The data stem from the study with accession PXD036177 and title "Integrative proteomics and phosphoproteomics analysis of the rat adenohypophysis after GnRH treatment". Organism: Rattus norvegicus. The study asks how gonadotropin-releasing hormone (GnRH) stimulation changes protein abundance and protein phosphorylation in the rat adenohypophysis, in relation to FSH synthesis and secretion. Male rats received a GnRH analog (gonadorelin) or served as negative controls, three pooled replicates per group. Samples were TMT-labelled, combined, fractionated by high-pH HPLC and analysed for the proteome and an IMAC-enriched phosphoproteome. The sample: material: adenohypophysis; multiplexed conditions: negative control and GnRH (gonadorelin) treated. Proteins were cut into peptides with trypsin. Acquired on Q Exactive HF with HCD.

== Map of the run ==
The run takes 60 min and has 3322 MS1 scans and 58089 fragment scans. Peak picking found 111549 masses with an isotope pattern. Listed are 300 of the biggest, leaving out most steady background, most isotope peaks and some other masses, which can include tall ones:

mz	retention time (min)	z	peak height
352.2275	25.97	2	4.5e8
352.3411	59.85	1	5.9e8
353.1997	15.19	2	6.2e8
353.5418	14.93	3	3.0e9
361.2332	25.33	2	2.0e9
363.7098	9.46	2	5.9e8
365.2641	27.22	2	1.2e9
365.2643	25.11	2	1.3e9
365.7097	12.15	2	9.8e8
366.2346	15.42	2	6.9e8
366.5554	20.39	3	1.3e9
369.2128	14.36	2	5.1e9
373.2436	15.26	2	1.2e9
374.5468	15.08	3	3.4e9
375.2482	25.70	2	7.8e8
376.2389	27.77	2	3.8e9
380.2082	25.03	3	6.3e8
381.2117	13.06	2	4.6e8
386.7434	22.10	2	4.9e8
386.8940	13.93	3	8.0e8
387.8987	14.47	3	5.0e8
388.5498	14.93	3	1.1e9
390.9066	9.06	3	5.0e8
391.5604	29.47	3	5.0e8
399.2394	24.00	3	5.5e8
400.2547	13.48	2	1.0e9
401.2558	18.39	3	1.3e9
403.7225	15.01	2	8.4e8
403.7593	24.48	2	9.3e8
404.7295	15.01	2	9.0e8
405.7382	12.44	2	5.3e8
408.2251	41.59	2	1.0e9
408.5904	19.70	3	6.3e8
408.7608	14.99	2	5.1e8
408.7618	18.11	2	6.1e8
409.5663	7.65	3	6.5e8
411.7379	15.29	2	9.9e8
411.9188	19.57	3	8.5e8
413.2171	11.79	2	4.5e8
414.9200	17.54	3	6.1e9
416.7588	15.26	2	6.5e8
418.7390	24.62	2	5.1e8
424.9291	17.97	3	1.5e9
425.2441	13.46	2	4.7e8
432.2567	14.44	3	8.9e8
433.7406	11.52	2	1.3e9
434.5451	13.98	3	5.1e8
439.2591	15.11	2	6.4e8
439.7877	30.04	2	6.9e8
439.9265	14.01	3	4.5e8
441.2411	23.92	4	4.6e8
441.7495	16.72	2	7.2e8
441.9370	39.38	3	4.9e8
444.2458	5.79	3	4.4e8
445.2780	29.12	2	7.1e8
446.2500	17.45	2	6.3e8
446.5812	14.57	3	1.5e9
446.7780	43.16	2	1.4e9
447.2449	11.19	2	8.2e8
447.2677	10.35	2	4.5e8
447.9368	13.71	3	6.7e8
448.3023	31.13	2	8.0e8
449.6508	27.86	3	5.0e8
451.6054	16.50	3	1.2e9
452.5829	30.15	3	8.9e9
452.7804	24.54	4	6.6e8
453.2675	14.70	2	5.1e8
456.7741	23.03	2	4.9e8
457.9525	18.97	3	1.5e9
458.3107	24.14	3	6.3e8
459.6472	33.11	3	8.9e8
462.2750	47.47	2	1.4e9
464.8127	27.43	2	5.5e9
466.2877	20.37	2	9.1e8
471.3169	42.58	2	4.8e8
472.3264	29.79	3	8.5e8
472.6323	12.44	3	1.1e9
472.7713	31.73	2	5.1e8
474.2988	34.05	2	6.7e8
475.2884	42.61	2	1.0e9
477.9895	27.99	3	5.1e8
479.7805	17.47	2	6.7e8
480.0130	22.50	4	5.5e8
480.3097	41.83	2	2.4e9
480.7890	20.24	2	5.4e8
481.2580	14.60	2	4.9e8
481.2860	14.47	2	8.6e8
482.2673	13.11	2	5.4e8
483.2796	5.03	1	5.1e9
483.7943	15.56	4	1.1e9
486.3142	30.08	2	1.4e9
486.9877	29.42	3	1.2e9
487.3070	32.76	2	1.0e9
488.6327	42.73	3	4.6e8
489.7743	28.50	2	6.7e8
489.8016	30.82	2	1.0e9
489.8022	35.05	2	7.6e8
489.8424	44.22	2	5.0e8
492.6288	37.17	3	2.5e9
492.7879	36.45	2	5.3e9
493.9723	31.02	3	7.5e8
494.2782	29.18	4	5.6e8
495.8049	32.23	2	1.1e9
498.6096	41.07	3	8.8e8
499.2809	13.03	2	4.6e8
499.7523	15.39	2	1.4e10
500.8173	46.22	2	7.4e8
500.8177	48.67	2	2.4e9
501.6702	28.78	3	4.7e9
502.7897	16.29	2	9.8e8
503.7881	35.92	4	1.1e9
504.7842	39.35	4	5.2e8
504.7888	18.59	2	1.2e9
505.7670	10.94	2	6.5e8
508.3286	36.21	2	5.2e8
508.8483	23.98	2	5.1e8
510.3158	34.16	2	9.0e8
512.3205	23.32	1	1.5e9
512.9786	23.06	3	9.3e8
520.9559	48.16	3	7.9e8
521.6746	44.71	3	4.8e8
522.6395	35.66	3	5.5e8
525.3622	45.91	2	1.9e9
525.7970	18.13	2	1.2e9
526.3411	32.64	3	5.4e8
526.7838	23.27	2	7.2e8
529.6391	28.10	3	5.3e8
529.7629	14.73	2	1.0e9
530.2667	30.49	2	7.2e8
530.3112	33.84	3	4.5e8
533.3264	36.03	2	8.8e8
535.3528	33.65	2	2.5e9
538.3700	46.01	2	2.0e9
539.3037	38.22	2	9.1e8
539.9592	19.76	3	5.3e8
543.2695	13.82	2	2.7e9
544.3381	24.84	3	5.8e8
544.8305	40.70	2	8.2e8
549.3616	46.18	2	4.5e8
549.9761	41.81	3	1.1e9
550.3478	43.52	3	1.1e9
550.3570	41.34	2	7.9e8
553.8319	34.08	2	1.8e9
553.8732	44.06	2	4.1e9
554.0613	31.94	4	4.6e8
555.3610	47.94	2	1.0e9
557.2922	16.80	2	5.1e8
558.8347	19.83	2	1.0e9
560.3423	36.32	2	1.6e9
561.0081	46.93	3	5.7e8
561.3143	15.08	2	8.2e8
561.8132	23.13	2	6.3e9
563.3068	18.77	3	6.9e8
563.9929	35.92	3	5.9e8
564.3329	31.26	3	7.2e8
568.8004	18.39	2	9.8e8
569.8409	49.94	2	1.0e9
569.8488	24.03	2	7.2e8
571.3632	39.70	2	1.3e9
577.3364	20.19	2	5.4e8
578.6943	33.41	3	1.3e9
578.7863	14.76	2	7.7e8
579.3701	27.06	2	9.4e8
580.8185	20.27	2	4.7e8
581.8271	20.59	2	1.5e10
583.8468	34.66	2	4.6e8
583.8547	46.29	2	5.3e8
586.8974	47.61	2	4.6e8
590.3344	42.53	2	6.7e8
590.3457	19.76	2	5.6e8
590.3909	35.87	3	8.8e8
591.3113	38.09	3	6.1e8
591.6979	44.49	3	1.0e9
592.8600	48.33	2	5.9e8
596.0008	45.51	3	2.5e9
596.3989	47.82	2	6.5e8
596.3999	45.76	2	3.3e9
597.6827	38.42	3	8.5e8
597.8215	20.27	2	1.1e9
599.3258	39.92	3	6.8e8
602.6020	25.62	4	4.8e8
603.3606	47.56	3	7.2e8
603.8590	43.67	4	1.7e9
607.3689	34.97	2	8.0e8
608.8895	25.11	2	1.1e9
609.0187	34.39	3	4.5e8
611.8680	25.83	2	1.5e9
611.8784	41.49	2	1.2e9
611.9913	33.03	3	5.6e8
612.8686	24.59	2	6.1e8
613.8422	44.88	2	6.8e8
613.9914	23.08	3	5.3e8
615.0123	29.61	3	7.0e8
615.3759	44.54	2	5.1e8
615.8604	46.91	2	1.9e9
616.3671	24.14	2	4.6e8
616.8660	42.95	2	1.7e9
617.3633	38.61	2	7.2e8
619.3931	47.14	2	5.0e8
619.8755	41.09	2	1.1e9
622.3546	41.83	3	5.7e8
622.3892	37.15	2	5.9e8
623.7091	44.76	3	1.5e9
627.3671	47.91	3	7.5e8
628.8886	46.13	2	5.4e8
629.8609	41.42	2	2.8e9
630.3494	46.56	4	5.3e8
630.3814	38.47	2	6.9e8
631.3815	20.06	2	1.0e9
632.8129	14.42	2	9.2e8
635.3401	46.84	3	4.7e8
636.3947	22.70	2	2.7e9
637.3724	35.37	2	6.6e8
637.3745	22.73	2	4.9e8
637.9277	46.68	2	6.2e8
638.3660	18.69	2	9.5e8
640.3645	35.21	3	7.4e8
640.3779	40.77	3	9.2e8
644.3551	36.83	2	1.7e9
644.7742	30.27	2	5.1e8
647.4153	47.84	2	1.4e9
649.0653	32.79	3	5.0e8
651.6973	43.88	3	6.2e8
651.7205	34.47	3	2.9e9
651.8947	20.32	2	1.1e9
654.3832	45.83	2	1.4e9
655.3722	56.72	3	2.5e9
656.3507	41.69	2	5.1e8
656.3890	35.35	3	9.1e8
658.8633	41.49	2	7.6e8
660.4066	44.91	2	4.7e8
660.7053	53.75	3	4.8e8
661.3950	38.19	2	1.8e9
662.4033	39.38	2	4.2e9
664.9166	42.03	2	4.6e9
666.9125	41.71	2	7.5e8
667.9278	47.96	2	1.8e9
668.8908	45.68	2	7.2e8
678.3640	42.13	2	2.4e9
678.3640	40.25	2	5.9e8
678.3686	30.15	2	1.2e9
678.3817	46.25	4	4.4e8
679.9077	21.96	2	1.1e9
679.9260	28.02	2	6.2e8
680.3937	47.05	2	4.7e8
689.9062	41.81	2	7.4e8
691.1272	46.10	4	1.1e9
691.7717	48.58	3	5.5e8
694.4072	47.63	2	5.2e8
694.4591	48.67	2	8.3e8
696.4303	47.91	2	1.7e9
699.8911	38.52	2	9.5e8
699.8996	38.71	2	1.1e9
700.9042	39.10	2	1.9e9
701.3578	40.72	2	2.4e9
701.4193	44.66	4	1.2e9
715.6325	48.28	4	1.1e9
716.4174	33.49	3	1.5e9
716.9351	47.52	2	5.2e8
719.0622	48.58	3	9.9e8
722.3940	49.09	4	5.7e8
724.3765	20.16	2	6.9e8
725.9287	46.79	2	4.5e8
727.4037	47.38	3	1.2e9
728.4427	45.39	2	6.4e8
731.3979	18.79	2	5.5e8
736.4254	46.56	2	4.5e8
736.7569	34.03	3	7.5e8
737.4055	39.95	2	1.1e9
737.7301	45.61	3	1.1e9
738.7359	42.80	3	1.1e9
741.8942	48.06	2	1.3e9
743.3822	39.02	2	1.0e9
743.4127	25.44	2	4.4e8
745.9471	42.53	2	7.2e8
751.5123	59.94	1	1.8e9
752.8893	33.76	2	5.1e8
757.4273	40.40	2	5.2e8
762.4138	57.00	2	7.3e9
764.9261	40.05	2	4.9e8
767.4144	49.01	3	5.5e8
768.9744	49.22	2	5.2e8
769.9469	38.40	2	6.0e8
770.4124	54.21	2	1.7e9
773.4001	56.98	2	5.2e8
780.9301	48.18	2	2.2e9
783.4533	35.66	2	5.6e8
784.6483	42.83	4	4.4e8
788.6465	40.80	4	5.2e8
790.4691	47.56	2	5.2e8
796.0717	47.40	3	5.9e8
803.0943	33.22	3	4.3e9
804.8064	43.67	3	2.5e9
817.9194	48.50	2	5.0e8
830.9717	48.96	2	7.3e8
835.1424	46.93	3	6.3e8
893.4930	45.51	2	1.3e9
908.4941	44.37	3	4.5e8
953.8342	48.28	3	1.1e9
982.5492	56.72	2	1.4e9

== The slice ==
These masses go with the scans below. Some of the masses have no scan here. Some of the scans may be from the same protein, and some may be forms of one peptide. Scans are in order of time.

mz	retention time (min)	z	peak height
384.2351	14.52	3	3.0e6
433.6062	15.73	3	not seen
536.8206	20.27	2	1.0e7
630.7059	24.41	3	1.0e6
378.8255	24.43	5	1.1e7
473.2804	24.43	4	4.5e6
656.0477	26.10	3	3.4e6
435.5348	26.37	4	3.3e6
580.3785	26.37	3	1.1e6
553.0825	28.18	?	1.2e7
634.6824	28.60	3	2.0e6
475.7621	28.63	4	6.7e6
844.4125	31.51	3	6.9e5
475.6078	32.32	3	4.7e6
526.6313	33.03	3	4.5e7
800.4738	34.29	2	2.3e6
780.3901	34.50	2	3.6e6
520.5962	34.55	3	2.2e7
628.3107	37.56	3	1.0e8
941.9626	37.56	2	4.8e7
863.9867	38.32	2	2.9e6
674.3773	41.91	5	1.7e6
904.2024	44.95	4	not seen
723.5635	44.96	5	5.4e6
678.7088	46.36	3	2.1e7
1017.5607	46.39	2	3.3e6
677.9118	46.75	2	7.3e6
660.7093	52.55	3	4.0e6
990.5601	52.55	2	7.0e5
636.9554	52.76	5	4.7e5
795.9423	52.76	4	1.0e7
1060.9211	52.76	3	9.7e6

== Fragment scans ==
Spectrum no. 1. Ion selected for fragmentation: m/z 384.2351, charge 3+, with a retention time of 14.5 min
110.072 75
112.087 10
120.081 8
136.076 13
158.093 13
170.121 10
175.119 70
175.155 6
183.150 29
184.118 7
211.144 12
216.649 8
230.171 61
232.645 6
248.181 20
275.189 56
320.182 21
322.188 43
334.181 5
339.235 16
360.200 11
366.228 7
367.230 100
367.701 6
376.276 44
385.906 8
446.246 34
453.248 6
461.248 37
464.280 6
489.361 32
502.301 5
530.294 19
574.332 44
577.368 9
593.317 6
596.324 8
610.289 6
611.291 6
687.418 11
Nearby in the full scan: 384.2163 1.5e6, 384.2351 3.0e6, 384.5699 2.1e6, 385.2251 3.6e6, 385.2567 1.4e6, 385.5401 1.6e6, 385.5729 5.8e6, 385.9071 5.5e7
First choice: [+229.1629]-HPLLTGQR
Confidence: confident, 99%
Protein: V-type proton ATPase catalytic subunit A (Atp6v1a, A0A1W2Q641)
Peak identities: 110.072 [H immonium], 112.087 [R-NH3 immonium], 158.093 [y1-NH3], 175.119 [y1], 183.150 [int. PL-CO], 184.118 [b1^2+], 211.144 [int. PL], 230.171 [tag ion], 232.645 [b2^2+], 339.235 [a1], 360.200 [y3], 367.230 [b1], 461.248 [y4], 464.280 [b2], 574.332 [y5], 577.368 [b3], 687.418 [y6]

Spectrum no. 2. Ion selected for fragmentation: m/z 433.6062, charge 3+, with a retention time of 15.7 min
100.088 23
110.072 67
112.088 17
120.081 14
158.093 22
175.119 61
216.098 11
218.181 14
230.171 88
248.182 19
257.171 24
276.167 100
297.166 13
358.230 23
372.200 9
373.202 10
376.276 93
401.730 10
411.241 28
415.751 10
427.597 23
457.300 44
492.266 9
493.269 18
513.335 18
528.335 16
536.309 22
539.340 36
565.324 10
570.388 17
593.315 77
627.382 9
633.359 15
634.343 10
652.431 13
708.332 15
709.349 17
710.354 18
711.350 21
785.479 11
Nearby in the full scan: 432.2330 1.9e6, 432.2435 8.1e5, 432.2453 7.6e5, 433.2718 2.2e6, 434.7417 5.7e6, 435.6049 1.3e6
First choice: [+229.1629]-QVITNHK[+229.1629] with an M+1 precursor
Confidence: fairly confident, 85%
Peak identities: 110.072 [H immonium], 230.171 [tag ion], 257.171 [y2^2+], 358.230 [b1], 376.276 [y1], 427.597 [prec-NH3^3+], 457.300 [b2], 513.335 [y2], 570.388 [b3], 627.382 [y3], 785.479 [b5]

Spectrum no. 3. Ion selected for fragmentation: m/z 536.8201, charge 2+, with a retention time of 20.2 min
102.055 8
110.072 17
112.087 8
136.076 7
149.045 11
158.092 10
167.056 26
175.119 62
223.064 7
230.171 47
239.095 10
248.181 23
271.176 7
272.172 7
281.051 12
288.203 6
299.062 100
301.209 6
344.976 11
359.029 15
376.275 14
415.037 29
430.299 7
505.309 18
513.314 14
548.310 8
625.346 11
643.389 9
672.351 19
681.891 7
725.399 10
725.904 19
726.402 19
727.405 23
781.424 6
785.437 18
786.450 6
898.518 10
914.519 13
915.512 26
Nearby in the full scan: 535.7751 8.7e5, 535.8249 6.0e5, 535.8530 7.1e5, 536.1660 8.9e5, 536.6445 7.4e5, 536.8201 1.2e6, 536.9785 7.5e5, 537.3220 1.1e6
First choice: [+229.1629]-AEGGQILR
Confidence: confident, 98%
Protein: Sorting nexin-16 (Snx16, P57769)
Peak identities: 102.055 [E immonium], 112.087 [R-NH3 immonium], 158.092 [y1-NH3], 175.119 [y1], 230.171 [tag ion], 271.176 [y2-NH3], 288.203 [y2], 301.209 [b1], 643.389 [y6], 672.351 [b5], 785.437 [b6], 898.518 [b7]

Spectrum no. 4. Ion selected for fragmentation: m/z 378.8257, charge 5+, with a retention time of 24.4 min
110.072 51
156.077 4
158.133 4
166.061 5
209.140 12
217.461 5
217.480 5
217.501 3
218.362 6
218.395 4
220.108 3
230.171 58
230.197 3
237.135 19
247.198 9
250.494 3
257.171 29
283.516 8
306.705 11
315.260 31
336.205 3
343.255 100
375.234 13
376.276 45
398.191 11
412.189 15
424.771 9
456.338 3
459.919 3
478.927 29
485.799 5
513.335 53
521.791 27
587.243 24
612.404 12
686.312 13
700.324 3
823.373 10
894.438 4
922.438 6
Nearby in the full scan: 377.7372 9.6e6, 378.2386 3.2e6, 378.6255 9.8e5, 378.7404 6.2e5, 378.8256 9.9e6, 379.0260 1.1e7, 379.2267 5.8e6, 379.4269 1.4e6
First choice: [+229.1629]-LLGEREDVHVHK[+229.1629]
Confidence: confident, 99%
Protein: Peptidylglycine alpha-amidating monooxygenase (Pam, P14925)
Peak identities: 110.072 [H immonium], 209.140 [int. VH-CO], 230.171 [tag ion], 237.135 [int. VH], 250.494 [y4^3+], 257.171 [y2^2+], 283.516 [y5^3+], 306.705 [y3^2+], 315.260 [a1], 336.205 [int. VHV], 343.255 [b1], 375.234 [y4^2+], 376.276 [y1], 424.771 [y5^2+], 456.338 [b2], 478.927 [y10^3+], 513.335 [y2], 521.791 [b7^2+], 612.404 [y3]

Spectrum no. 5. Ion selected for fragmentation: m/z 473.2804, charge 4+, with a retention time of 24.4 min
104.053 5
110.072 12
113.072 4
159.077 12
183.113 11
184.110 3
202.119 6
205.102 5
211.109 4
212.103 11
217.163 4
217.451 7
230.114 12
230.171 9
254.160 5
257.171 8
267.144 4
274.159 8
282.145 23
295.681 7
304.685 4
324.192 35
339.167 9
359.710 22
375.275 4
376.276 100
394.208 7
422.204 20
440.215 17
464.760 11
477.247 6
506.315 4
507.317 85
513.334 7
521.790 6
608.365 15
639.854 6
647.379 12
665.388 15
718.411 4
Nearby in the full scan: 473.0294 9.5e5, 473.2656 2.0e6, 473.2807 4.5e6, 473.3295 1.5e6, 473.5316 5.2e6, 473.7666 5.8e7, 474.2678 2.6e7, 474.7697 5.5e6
Same neutral mass as scan 4, in a different charge state and at about the same time. The peaks in common include that scan's b7^2+, y1, y2 and y2^2+.
First choice: [+229.1629]-LLGEREDVHVHK[+229.1629]
Confidence: fairly confident, 90%
Protein: Peptidylglycine alpha-amidating monooxygenase (Pam, P14925)
Peak identities: 110.072 [H immonium], 230.171 [tag ion], 257.171 [y2^2+], 376.276 [y1], 513.334 [y2], 521.790 [b7^2+], 639.854 [b9^2+]

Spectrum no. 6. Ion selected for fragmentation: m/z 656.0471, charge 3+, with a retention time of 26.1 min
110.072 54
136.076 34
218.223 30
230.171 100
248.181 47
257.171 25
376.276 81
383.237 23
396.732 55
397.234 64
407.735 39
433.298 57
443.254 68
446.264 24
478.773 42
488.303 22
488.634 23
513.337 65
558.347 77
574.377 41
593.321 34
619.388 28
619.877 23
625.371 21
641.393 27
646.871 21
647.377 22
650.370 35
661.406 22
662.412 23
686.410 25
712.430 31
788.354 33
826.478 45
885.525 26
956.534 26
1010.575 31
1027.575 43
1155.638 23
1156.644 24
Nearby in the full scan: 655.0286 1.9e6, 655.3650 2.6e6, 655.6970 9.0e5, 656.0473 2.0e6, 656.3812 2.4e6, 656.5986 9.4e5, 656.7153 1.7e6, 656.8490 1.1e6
First choice: [+229.1629]-SQLQQAAALNAQHK[+229.1629]
Confidence: confident, 99%
Protein: Ess-2 splicing factor homolog (Ess2, F7ESE9)
Peak identities: 110.072 [H immonium], 230.171 [tag ion], 257.171 [y2^2+], 376.276 [y1], 513.337 [y2], 558.347 [b3], 641.393 [y3], 650.370 [prec-NH3^3+], 686.410 [b4], 712.430 [y4], 826.478 [y5], 956.534 [b7], 1027.575 [b8]

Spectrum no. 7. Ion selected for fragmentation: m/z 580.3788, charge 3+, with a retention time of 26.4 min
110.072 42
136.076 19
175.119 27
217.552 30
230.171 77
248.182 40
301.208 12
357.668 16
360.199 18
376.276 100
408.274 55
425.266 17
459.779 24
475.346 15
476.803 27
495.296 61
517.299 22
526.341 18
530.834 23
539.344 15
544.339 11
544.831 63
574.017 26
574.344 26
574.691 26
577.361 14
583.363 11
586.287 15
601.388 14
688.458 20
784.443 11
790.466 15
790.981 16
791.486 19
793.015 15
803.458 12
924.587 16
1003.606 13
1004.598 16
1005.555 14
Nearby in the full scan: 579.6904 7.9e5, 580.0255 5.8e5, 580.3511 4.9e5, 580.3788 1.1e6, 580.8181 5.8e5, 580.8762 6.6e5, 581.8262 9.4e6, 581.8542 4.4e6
First choice: [+229.1629]-K[+229.1629]LDHVNVVK[+229.1629]
Confidence: confident, 99%
Protein: Calcium/calmodulin-dependent protein kinase kinase 1 (Camkk1, P97756)
Peak identities: 110.072 [H immonium], 230.171 [tag ion], 376.276 [y1], 408.274 [b3^2+], 475.346 [y2], 476.803 [b4^2+], 526.341 [b5^2+], 583.363 [b6^2+], 688.458 [y4], 924.587 [y6]

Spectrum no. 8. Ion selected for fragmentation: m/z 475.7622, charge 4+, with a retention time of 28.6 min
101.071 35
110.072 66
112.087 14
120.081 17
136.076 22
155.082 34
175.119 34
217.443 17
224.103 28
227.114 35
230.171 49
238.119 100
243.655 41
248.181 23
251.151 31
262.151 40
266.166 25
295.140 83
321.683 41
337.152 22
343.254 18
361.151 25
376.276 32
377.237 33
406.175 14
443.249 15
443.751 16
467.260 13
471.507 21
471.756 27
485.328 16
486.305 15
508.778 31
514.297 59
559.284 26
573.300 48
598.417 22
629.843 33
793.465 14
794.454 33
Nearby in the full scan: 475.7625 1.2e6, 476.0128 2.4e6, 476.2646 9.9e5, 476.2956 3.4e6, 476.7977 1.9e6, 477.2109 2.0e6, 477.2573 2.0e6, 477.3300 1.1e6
First choice: [+229.1629]-FHQLESTLRPAESR
Confidence: confident, 99%
Protein: Peptidylglycine alpha-amidating monooxygenase (Pam, P14925)
Peak identities: 101.071 [Q immonium], 110.072 [H immonium], 112.087 [R-NH3 immonium], 120.081 [F immonium], 175.119 [y1], 230.171 [tag ion], 262.151 [y2], 321.683 [b3^2+], 377.237 [b1], 471.507 [prec-NH3^4+], 471.756 [prec-NH3^4+ isotope], 486.305 [a2], 508.778 [y9^2+], 514.297 [b2], 559.284 [y5], 573.300 [y10^2+], 629.843 [y11^2+]

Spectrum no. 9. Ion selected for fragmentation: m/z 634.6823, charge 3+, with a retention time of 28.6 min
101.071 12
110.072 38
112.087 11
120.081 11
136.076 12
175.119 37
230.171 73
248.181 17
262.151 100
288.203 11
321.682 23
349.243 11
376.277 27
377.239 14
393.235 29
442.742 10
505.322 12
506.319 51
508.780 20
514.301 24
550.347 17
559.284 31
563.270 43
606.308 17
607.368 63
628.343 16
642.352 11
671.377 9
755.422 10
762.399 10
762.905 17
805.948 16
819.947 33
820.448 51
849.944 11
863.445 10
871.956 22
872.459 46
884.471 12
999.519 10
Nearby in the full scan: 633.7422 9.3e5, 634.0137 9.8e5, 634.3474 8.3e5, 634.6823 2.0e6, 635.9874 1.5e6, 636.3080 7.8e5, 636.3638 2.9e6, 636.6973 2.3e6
First choice: [+229.1629]-FHQLESTLRPAESR with an M+2 precursor
Confidence: confident, 99%
Protein: Peptidylglycine alpha-amidating monooxygenase (Pam, P14925)
Peak identities: 101.071 [Q immonium], 110.072 [H immonium], 112.087 [R-NH3 immonium], 120.081 [F immonium], 175.119 [y1], 230.171 [tag ion], 262.151 [y2], 321.682 [b3^2+], 349.243 [a1], 377.239 [b1], 442.742 [b5^2+], 508.780 [y9^2+], 514.301 [b2], 559.284 [y5], 628.343 [prec-NH3^3+], 642.352 [b3], 671.377 [b9^2+], 755.422 [b11^2+], 762.399 [y13^2+], 762.905 [y13^2+ isotope], 819.947 [b12^2+], 820.448 [b12^2+ isotope], 999.519 [y9-NH3]

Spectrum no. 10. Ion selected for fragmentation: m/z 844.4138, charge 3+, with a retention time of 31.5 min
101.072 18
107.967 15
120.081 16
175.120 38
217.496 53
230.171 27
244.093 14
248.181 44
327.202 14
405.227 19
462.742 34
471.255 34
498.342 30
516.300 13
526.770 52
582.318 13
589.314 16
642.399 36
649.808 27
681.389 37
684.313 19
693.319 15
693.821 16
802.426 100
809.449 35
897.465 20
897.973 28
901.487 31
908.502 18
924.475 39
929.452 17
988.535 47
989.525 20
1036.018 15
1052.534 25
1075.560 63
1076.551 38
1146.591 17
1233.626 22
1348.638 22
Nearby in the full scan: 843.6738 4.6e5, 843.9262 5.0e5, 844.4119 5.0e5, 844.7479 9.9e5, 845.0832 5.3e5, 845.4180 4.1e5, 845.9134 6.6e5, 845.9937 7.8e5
First choice: [+229.1629]-HTNVQDQMDSASSVC[+57.0215]GSPLIR
Confidence: confident, 99%
Protein: Sorting nexin-16 (Snx16, P57769)
Peak identities: 101.072 [Q immonium], 175.120 [y1], 230.171 [tag ion], 244.093 [int. QD], 405.227 [b5^2+], 462.742 [b6^2+], 498.342 [y4], 526.770 [b7^2+], 582.318 [b3], 642.399 [y6], 649.808 [b9^2+], 681.389 [b4], 684.313 [b10-H2O^2+], 693.319 [b10^2+], 693.821 [b10^2+ isotope], 802.426 [y7], 809.449 [b5], 901.487 [y8], 924.475 [b6], 988.535 [y9], 1052.534 [b7], 1075.560 [y10], 1146.591 [y11], 1233.626 [y12]

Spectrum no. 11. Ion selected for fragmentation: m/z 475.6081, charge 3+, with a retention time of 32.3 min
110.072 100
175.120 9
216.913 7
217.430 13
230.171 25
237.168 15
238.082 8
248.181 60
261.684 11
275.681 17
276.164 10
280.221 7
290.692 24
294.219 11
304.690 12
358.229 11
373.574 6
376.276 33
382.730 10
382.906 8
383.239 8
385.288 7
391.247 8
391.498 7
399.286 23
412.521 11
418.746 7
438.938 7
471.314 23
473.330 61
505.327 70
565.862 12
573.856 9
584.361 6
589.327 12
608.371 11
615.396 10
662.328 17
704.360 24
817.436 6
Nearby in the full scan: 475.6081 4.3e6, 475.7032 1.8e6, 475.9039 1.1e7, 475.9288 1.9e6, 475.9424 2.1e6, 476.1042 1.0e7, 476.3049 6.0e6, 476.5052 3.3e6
First choice: [+229.1629]-QLHIDALETR
Confidence: confident, 99%
Protein: Sorting nexin-16 (Snx16, P57769)
Peak identities: 110.072 [H immonium], 175.120 [y1], 230.171 [tag ion], 276.164 [y2], 304.690 [b3^2+], 358.229 [b1], 418.746 [b5^2+], 471.314 [b2], 589.327 [y5], 608.371 [b3], 704.360 [y6], 817.436 [y7]

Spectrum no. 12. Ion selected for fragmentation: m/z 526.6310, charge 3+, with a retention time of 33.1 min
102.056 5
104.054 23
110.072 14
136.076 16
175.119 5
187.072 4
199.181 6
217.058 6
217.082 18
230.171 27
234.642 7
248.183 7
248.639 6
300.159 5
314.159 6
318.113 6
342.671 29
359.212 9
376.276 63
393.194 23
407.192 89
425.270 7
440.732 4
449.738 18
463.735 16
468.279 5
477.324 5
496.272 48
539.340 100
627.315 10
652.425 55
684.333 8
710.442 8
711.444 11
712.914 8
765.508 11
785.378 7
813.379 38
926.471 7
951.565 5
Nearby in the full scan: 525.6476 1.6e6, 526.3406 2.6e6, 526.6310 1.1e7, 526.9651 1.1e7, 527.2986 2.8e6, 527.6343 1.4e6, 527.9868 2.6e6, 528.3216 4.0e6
First choice: [+229.1629]-EHMGEILYK[+229.1629]
Confidence: confident, 99%
Protein: V-type proton ATPase catalytic subunit A (Atp6v1a, A0A1W2Q641)
Peak identities: 102.056 [E immonium], 104.054 [M immonium], 110.072 [H immonium], 136.076 [Y immonium], 187.072 [int. GE], 230.171 [tag ion], 248.639 [b2^2+], 314.159 [b3^2+], 318.113 [int. MGE], 342.671 [b4^2+], 359.212 [b1], 376.276 [y1], 407.192 [b5^2+], 463.735 [b6^2+], 468.279 [a2], 496.272 [b2], 539.340 [y2], 627.315 [b3], 652.425 [y3], 684.333 [b4], 765.508 [y4], 785.378 [a5], 813.379 [b5], 926.471 [b6], 951.565 [y6]

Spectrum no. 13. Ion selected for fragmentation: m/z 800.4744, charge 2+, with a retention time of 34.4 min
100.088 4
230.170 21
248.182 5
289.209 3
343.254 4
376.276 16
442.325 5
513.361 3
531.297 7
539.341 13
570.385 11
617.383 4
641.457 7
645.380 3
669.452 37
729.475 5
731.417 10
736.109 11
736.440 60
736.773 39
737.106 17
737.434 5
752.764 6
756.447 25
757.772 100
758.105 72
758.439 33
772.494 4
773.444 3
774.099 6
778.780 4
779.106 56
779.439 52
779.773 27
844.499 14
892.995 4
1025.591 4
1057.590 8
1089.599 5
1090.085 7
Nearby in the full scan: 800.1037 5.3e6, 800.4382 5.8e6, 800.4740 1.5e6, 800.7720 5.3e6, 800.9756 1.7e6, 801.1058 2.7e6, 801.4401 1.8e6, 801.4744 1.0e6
First choice: [+229.1629]-SVDTVIPPGEK[+229.1629]
Confidence: tentative, 40%
Protein: Peptidylglycine alpha-amidating monooxygenase (Pam, P14925), if the peptide is right
Peak identities: 230.170 [tag ion], 289.209 [a1], 376.276 [y1], 531.297 [b3], 731.417 [b5], 756.447 [y5], 844.499 [b6]

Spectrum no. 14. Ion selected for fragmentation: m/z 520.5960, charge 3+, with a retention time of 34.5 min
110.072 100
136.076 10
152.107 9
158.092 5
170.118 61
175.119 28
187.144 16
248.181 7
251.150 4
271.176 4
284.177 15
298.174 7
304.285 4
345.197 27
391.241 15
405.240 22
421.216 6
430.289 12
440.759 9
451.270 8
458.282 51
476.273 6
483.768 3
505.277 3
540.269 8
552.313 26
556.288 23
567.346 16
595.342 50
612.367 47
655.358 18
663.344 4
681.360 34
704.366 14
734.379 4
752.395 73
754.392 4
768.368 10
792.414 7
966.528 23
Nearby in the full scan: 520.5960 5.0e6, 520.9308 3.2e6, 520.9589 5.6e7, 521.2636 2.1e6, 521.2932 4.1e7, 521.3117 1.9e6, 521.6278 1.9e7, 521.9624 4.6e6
First choice: [+229.1629]-M[+15.9949]YPMHVFAYR
Confidence: fairly confident, 95%
Protein: Peptidylglycine alpha-amidating monooxygenase (Pam, P14925)
Peak identities: 110.072 [H immonium], 136.076 [Y immonium], 158.092 [y1-NH3], 175.119 [y1], 476.273 [b2-CH4SO], 540.269 [b2], 556.288 [y4], 655.358 [y5], 704.366 [b4-CH4SO], 768.368 [b4], 792.414 [y6]

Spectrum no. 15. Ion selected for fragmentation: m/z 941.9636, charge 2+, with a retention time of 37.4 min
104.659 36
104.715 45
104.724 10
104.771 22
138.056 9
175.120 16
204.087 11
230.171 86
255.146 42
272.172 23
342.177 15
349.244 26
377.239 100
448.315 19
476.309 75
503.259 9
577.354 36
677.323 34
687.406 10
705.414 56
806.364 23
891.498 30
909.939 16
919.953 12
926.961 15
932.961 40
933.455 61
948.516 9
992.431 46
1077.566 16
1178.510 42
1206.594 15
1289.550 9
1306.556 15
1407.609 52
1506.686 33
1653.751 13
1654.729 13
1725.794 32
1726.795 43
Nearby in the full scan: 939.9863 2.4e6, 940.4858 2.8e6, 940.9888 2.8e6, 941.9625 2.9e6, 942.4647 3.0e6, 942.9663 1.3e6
First choice: [+229.1629]-FVTQWGEESSGSSPR
Confidence: confident, 99%
Protein: Peptidylglycine alpha-amidating monooxygenase (Pam, P14925)
Peak identities: 175.120 [y1], 230.171 [tag ion], 255.146 [y2-NH3], 272.172 [y2], 342.177 [y3-NH3], 349.244 [a1], 377.239 [b1], 448.315 [a2], 476.309 [b2], 503.259 [y5], 577.354 [b3], 677.323 [y7], 687.406 [b4-H2O], 705.414 [b4], 806.364 [y8], 891.498 [b5], 932.961 [prec-H2O^2+], 933.455 [prec-NH3^2+], 948.516 [b6], 992.431 [y10], 1077.566 [b7], 1178.510 [y11], 1206.594 [b8], 1289.550 [y12-NH3], 1306.556 [y12], 1407.609 [y13], 1506.686 [y14]

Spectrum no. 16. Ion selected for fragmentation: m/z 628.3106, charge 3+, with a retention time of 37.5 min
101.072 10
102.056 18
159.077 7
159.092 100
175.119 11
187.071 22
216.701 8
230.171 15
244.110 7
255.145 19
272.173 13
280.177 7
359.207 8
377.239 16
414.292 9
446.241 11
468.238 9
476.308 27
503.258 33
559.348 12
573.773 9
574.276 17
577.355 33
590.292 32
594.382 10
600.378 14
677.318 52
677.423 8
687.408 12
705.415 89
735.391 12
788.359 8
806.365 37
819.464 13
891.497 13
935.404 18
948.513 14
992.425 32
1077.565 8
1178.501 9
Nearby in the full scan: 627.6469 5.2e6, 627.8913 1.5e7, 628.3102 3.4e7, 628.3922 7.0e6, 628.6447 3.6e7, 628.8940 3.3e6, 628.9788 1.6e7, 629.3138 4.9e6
Same neutral mass as scan 15, in a different charge state and at about the same time. Recurring here: scan 15's b7, y1, y2, y5, y7, y8, y10 and y11.
First choice: [+229.1629]-FVTQWGEESSGSSPR
Confidence: confident, 99%
Protein: Peptidylglycine alpha-amidating monooxygenase (Pam, P14925)
Peak identities: 101.072 [Q immonium], 102.056 [E immonium], 159.077 [int. GE-CO], 159.092 [W immonium], 175.119 [y1], 187.071 [int. GE], 230.171 [tag ion], 244.110 [int. WG], 255.145 [y2-NH3], 272.173 [y2], 359.207 [y3], 377.239 [b1], 446.241 [y4], 476.308 [b2], 503.258 [y5], 559.348 [b3-H2O], 577.355 [b3], 590.292 [y6], 677.318 [y7], 677.423 [a4], 687.408 [b4-H2O], 705.415 [b4], 788.359 [y8-H2O], 806.365 [y8], 891.497 [b5], 935.404 [y9], 948.513 [b6], 992.425 [y10], 1077.565 [b7], 1178.501 [y11]

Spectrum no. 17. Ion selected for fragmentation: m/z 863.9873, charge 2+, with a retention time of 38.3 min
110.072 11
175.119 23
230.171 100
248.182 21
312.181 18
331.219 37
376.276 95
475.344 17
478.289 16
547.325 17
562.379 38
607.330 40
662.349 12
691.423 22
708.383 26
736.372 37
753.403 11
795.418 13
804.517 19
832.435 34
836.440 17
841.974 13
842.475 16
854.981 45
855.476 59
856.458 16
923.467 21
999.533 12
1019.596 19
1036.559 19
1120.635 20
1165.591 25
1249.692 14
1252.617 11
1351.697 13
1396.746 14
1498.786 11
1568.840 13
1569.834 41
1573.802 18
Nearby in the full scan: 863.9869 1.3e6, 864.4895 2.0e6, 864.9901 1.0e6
First choice: [+229.1629]-TFETSQLESVK[+229.1629]
Confidence: confident, 99%
Protein: Zinc finger CCCH type containing 13 (Zc3h13, E9PSN4)
Peak identities: 230.171 [tag ion], 331.219 [b1], 376.276 [y1], 475.344 [y2], 478.289 [b2], 562.379 [y3], 607.330 [b3], 691.423 [y4], 708.383 [b4], 795.418 [b5], 804.517 [y5], 854.981 [prec-H2O^2+], 855.476 [prec-NH3^2+], 923.467 [b6], 1019.596 [y7], 1036.559 [b7], 1120.635 [y8], 1165.591 [b8], 1249.692 [y9], 1252.617 [b9], 1351.697 [b10], 1396.746 [y10]

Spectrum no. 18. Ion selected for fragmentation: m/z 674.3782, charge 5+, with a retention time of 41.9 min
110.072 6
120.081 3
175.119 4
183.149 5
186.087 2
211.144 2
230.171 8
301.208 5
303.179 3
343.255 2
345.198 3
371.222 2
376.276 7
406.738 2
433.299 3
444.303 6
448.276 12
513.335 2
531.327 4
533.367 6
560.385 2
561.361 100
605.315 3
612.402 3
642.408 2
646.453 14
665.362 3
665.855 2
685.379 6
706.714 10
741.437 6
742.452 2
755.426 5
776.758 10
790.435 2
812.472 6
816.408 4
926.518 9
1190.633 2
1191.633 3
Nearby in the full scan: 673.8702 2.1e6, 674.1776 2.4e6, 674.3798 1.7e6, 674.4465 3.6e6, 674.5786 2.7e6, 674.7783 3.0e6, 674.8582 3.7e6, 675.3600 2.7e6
First choice: [+229.1629]-TIPAEANIPIPVK[+229.1629]PDMVMM[+15.9949]HGHHK[+229.1629] with an M+1 precursor
Confidence: doubtful, 35%
Other contenders: [+229.1629]-TIPAEANIPIPVK[+229.1629]PDMVM[+15.9949]MHGHHK[+229.1629] with an M+1 precursor [doubtful, 25%]; [+229.1629]-TIPAEANIPIPVK[+229.1629]PDM[+15.9949]VMMHGHHK[+229.1629] with an M+1 precursor [doubtful, 15%]
Protein: Peptidylglycine alpha-amidating monooxygenase (Pam, P14925), if the peptide is right
Peak identities (top candidate): 110.072 [H immonium], 230.171 [tag ion], 376.276 [y1], 444.303 [b2], 513.335 [y2], 706.714 [y14^3+], 741.437 [b5], 776.758 [y16^3+], 812.472 [b6], 926.518 [b7]

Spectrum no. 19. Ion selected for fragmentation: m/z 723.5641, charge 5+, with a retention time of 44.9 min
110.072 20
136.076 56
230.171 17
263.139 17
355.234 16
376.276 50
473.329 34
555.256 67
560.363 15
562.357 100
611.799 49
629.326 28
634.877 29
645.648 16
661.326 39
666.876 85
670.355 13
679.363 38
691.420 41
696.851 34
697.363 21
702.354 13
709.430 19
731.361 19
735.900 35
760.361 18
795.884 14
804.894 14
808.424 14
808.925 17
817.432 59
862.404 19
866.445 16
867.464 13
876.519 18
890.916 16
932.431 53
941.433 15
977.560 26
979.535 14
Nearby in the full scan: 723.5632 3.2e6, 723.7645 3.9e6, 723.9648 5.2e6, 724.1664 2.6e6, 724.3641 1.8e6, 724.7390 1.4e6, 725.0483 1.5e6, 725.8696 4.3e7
First choice: [+229.1629]-HFDMPHDIVASEDGTVYIGDAHTNTVWK[+229.1629]
Confidence: confident, 99%
Protein: Peptidylglycine alpha-amidating monooxygenase (Pam, P14925)
Peak identities: 110.072 [H immonium], 136.076 [Y immonium], 230.171 [tag ion], 263.139 [int. VY], 376.276 [y1], 555.256 [b7^2+], 562.357 [y2], 611.799 [b8^2+], 629.326 [b3], 661.326 [b9^2+], 670.355 [y10-H2O^2+], 679.363 [y10^2+], 696.851 [b10^2+], 731.361 [b11-H2O^2+], 735.900 [y11^2+], 760.361 [b4], 795.884 [b12-H2O^2+], 804.894 [b12^2+], 808.424 [y12-H2O^2+], 808.925 [y12-NH3^2+], 817.432 [y12^2+], 862.404 [b13^2+], 876.519 [y5], 890.916 [b14^2+], 932.431 [b15-H2O^2+], 941.433 [b15^2+], 977.560 [y6]

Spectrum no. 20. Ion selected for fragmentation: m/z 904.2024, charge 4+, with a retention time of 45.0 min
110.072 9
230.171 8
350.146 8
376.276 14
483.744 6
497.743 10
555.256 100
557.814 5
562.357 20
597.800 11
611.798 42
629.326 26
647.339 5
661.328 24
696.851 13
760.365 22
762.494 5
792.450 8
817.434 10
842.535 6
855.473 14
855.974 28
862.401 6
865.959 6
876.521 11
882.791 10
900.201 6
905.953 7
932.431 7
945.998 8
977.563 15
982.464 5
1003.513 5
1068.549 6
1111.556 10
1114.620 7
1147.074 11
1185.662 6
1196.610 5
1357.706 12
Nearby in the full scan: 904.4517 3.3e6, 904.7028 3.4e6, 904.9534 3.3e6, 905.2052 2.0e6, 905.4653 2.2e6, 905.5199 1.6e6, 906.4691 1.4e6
Same neutral mass as scan 19, in a different charge state and at about the same time. Recurring here: scan 19's b9^2+, b10^2+, b13^2+, y1, y2, y5, y6 and y12^2+.
First choice: [+229.1629]-HFDMPHDIVASEDGTVYIGDAHTNTVWK[+229.1629]
Confidence: confident, 99%
Protein: Peptidylglycine alpha-amidating monooxygenase (Pam, P14925)
Peak identities: 110.072 [H immonium], 230.171 [tag ion], 350.146 [int. PHD], 376.276 [y1], 497.743 [b6^2+], 555.256 [b7^2+], 557.814 [y7^2+], 562.357 [y2], 611.798 [b8^2+], 629.326 [b3], 661.328 [b9^2+], 696.851 [b10^2+], 760.365 [b4], 817.434 [y12^2+], 862.401 [b13^2+], 876.521 [y5], 932.431 [b15-H2O^2+], 945.998 [y15^2+], 977.563 [y6], 1003.513 [y16^2+], 1111.556 [y18^2+], 1114.620 [y7], 1147.074 [y19^2+], 1185.662 [y8], 1196.610 [y20^2+], 1357.706 [y10]

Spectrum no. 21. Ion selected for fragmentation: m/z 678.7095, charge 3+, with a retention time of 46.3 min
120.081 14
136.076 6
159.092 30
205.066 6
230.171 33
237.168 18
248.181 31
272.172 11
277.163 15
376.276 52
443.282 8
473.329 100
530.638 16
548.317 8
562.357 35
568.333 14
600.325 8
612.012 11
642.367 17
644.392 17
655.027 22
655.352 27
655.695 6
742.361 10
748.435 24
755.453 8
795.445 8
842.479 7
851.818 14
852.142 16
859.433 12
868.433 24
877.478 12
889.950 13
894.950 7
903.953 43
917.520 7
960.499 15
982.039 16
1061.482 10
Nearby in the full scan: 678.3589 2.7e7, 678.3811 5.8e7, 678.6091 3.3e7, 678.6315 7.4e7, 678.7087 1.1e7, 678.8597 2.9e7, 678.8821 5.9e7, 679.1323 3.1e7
First choice: [+229.1629]-PLSDISSQTQSIYIPR
Confidence: fairly confident, 90%
Protein: V-type proton ATPase catalytic subunit A (Atp6v1a, A0A1W2Q641)
Peak identities: 136.076 [Y immonium], 230.171 [tag ion], 272.172 [y2], 548.317 [y4], 642.367 [b4], 748.435 [y6], 755.453 [b5], 842.479 [b6], 960.499 [y8-NH3]

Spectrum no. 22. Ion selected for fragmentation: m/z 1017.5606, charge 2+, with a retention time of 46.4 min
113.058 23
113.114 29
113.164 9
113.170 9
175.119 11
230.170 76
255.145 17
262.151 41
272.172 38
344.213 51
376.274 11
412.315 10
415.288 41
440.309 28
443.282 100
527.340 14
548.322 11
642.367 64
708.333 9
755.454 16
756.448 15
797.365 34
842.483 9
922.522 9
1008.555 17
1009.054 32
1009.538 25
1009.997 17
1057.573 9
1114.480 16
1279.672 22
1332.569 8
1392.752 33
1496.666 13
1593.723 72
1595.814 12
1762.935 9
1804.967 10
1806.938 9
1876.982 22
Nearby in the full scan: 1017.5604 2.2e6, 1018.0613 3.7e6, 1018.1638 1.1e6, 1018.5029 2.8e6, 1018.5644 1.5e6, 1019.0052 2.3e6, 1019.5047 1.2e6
Same neutral mass as scan 21, at another charge and at about the same time. The peaks in common include scan 21's b4, b5, b6, y2 and y4.
First choice: [+229.1629]-PLSDISSQTQSIYIPR
Confidence: confident, 99%
Protein: V-type proton ATPase catalytic subunit A (Atp6v1a, A0A1W2Q641)
Peak identities: 175.119 [y1], 230.170 [tag ion], 255.145 [y2-NH3], 272.172 [y2], 412.315 [a2], 440.309 [b2], 527.340 [b3], 548.322 [y4], 642.367 [b4], 755.454 [b5], 842.483 [b6], 1008.555 [prec-H2O^2+], 1009.054 [prec-NH3^2+], 1057.573 [b8], 1279.672 [y11], 1392.752 [y12], 1762.935 [b14]

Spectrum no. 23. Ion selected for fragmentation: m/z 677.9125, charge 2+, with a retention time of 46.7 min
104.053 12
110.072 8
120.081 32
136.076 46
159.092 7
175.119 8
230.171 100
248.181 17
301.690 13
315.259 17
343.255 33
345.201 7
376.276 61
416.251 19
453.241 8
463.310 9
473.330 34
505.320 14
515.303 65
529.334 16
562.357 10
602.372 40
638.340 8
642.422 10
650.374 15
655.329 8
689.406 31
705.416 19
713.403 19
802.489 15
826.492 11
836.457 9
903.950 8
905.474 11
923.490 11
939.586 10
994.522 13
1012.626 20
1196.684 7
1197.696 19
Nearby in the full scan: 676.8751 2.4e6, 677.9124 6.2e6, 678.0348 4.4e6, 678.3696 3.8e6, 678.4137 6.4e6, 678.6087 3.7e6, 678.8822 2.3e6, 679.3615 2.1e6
First choice: [+229.1629]-WLISYSK[+229.1629]
Confidence: confident, 98%
Protein: V-type proton ATPase catalytic subunit A (Atp6v1a, A0A1W2Q641)
Peak identities: 136.076 [Y immonium], 159.092 [W immonium], 230.171 [tag ion], 376.276 [y1], 416.251 [b1], 463.310 [y2], 529.334 [b2], 642.422 [b3], 713.403 [y4], 826.492 [y5], 939.586 [y6]

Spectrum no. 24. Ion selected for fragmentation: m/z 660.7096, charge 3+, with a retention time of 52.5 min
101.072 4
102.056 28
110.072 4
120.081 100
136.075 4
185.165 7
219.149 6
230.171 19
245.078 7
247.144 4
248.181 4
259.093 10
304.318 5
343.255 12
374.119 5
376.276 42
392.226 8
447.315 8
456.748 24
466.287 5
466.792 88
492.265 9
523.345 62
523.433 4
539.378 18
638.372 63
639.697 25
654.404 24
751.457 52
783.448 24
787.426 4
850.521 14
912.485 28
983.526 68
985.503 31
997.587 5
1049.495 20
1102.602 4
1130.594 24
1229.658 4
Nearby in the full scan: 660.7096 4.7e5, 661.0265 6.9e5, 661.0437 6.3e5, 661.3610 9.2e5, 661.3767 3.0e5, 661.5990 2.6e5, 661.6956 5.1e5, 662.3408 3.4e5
First choice: [+229.1629]-LPVDEEAFVIDFK[+229.1629]
Confidence: confident, 99%
Protein: Peptidylglycine alpha-amidating monooxygenase (Pam, P14925)
Peak identities: 102.056 [E immonium], 120.081 [F immonium], 219.149 [int. FV-CO], 230.171 [tag ion], 245.078 [int. DE], 247.144 [int. FV], 259.093 [int. EE], 343.255 [b1], 374.119 [int. DEE], 376.276 [y1], 523.345 [y2], 539.378 [b3], 638.372 [y3], 654.404 [b4], 751.457 [y4], 783.448 [b5], 850.521 [y5], 912.485 [b6], 983.526 [b7], 997.587 [y6], 1102.602 [a8], 1130.594 [b8], 1229.658 [b9]

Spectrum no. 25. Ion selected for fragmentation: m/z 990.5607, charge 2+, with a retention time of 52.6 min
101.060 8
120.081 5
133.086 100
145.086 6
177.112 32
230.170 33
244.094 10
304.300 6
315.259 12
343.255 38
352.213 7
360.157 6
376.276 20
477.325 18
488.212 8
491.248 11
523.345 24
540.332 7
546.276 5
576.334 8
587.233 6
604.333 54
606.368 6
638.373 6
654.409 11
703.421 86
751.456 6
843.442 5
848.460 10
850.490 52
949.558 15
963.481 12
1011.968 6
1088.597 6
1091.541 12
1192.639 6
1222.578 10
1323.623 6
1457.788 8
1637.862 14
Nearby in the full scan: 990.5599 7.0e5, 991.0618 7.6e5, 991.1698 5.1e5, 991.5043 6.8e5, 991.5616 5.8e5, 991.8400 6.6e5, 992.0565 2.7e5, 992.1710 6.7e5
Same neutral mass as scan 24, at another charge and at about the same time. The peaks in common include scan 24's b1, b4, y1, y2, y3 and y4.
First choice: [+229.1629]-LPVDEEAFVIDFK[+229.1629]
Confidence: confident, 99%
Protein: Peptidylglycine alpha-amidating monooxygenase (Pam, P14925)
Peak identities: 120.081 [F immonium], 230.170 [tag ion], 315.259 [a1], 343.255 [b1], 376.276 [y1], 523.345 [y2], 638.373 [y3], 654.409 [b4], 751.456 [y4], 1637.862 [y12]

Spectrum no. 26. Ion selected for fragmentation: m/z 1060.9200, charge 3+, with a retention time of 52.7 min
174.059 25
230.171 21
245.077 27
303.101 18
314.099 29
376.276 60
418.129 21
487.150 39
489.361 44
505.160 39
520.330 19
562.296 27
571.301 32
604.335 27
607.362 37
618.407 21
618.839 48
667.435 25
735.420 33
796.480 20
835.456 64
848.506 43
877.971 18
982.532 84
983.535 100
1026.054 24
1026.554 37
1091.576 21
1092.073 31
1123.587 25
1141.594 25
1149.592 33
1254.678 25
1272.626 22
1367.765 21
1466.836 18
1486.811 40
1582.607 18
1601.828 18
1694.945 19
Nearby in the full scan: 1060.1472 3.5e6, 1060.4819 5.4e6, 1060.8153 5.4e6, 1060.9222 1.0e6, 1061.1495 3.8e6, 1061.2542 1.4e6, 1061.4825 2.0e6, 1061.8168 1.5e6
First choice: [+229.1629]-GLGPIEEDTILVIDPNNAEILQSSGK[+229.1629]
Confidence: confident, 99%
Protein: Peptidylglycine alpha-amidating monooxygenase (Pam, P14925)
Peak identities: 230.171 [tag ion], 376.276 [y1], 520.330 [y3], 607.362 [y4], 667.435 [b5], 735.420 [y5], 796.480 [b6], 848.506 [y6], 1123.587 [b9-H2O], 1141.594 [b9], 1254.678 [b10], 1367.765 [b11], 1466.836 [b12], 1486.811 [y12], 1601.828 [y13], 1694.945 [b14]

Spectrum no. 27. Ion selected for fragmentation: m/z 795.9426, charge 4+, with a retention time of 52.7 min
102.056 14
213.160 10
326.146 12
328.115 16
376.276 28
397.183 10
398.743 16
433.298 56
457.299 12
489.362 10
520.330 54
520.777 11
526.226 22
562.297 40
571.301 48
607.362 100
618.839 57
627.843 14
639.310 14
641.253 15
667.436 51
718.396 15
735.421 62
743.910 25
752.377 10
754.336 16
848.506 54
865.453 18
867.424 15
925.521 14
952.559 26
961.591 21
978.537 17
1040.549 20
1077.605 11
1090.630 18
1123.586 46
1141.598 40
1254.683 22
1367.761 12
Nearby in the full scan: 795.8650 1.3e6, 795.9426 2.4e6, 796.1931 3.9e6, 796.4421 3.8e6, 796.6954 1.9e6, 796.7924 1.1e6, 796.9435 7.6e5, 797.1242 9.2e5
Same neutral mass as scan 26, in a different charge state and at about the same time. The peaks in common include scan 26's b9, b10, b11, y1, y3, y4, y5 and y6.
First choice: [+229.1629]-GLGPIEEDTILVIDPNNAEILQSSGK[+229.1629]
Confidence: confident, 99%
Protein: Peptidylglycine alpha-amidating monooxygenase (Pam, P14925)
Peak identities: 102.056 [E immonium], 213.160 [int. LV], 326.146 [int. PNN], 376.276 [y1], 397.183 [int. PNNA], 433.298 [y2], 457.299 [b3], 520.330 [y3], 526.226 [int. PNNAE], 607.362 [y4], 639.310 [int. PNNAEI], 667.436 [b5], 718.396 [y5-NH3], 735.421 [y5], 743.910 [y12^2+], 848.506 [y6], 925.521 [b7], 961.591 [y7], 1040.549 [b8], 1090.630 [y8], 1123.586 [b9-H2O], 1141.598 [b9], 1254.683 [b10], 1367.761 [b11]

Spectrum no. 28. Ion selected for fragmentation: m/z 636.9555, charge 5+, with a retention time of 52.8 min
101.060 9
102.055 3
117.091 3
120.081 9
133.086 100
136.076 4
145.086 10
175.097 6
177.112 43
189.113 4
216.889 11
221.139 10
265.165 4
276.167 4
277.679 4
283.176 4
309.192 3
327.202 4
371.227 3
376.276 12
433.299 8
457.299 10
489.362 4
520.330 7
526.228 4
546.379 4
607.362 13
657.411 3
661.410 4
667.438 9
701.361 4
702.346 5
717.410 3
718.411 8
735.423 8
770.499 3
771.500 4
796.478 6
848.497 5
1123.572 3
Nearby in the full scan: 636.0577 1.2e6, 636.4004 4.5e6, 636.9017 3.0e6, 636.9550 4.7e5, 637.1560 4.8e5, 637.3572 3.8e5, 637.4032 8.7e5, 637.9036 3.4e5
Same neutral mass as scan 27, at another charge and at about the same time. Shared peaks include that scan's b3, b5, y1, y2, y3, y4, y5 and y6.
First choice: [+229.1629]-GLGPIEEDTILVIDPNNAEILQSSGK[+229.1629]
Confidence: fairly confident, 90%
Protein: Peptidylglycine alpha-amidating monooxygenase (Pam, P14925)
Peak identities: 102.055 [E immonium], 376.276 [y1], 433.299 [y2], 457.299 [b3], 520.330 [y3], 526.228 [int. PNNAE], 607.362 [y4], 667.438 [b5], 717.410 [y5-H2O], 735.423 [y5], 796.478 [b6], 848.497 [y6]

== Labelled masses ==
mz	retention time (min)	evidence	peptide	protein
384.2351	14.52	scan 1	[+229.1629]-HPLLTGQR	Atp6v1a
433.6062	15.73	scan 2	[+229.1629]-QVITNHK[+229.1629] with an M+1 precursor	-
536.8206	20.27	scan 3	[+229.1629]-AEGGQILR	Snx16
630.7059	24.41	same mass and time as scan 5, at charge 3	[+229.1629]-LLGEREDVHVHK[+229.1629]	Pam
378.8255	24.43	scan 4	[+229.1629]-LLGEREDVHVHK[+229.1629]	Pam
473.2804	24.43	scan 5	[+229.1629]-LLGEREDVHVHK[+229.1629]	Pam
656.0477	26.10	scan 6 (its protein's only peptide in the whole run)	[+229.1629]-SQLQQAAALNAQHK[+229.1629]	Ess2 (rests on one peptide)
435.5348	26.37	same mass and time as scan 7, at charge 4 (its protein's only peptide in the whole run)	[+229.1629]-K[+229.1629]LDHVNVVK[+229.1629]	Camkk1 (rests on one peptide)
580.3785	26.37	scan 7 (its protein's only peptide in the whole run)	[+229.1629]-K[+229.1629]LDHVNVVK[+229.1629]	Camkk1 (rests on one peptide)
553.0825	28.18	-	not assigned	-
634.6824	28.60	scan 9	[+229.1629]-FHQLESTLRPAESR with an M+2 precursor	Pam
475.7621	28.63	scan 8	[+229.1629]-FHQLESTLRPAESR	Pam
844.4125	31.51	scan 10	[+229.1629]-HTNVQDQMDSASSVC[+57.0215]GSPLIR	Snx16
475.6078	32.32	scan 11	[+229.1629]-QLHIDALETR	Snx16
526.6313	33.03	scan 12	[+229.1629]-EHMGEILYK[+229.1629]	Atp6v1a
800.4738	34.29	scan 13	[+229.1629]-SVDTVIPPGEK[+229.1629] (only a guess)	Pam, if the peptide is right
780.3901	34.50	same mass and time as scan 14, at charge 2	[+229.1629]-M[+15.9949]YPMHVFAYR	Pam
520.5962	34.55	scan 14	[+229.1629]-M[+15.9949]YPMHVFAYR	Pam
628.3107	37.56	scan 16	[+229.1629]-FVTQWGEESSGSSPR	Pam
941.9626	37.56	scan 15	[+229.1629]-FVTQWGEESSGSSPR	Pam
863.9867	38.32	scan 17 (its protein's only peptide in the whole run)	[+229.1629]-TFETSQLESVK[+229.1629]	Zc3h13 (rests on one peptide)
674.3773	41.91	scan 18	[+229.1629]-TIPAEANIPIPVK[+229.1629]PDMVMM[+15.9949]HGHHK[+229.1629] with an M+1 precursor (only a guess)	Pam, if the peptide is right
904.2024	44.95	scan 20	[+229.1629]-HFDMPHDIVASEDGTVYIGDAHTNTVWK[+229.1629]	Pam
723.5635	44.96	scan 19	[+229.1629]-HFDMPHDIVASEDGTVYIGDAHTNTVWK[+229.1629]	Pam
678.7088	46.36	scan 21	[+229.1629]-PLSDISSQTQSIYIPR	Atp6v1a
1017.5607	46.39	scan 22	[+229.1629]-PLSDISSQTQSIYIPR	Atp6v1a
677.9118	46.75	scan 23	[+229.1629]-WLISYSK[+229.1629]	Atp6v1a
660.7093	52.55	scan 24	[+229.1629]-LPVDEEAFVIDFK[+229.1629]	Pam
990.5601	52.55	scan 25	[+229.1629]-LPVDEEAFVIDFK[+229.1629]	Pam
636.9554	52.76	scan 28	[+229.1629]-GLGPIEEDTILVIDPNNAEILQSSGK[+229.1629]	Pam
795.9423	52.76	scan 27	[+229.1629]-GLGPIEEDTILVIDPNNAEILQSSGK[+229.1629]	Pam
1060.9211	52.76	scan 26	[+229.1629]-GLGPIEEDTILVIDPNNAEILQSSGK[+229.1629]	Pam

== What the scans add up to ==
- Scans 1, 12, 21, 22 and 23: 4 peptides of V-type proton ATPase catalytic subunit A (Atp6v1a, A0A1W2Q641). These scans cover residues 151-166, 271-278, 496-502 and 618-626 of its 663 residues.
- Scans 3, 10 and 11: 3 peptides of Sorting nexin-16 (Snx16, P57769). These scans cover residues 54-74, 262-271 and 288-295 of its 344 residues.
- Scans 4, 5, 8, 9, 14, 15, 16, 19, 20, 24, 25, 26, 27 and 28: 7 peptides of Peptidylglycine alpha-amidating monooxygenase (Pam, P14925). These scans cover residues 86-98, 231-240, 402-413, 466-479, 553-578, 668-682 and 781-808 of its 976 residues. Scans 13 and 18 may belong here too.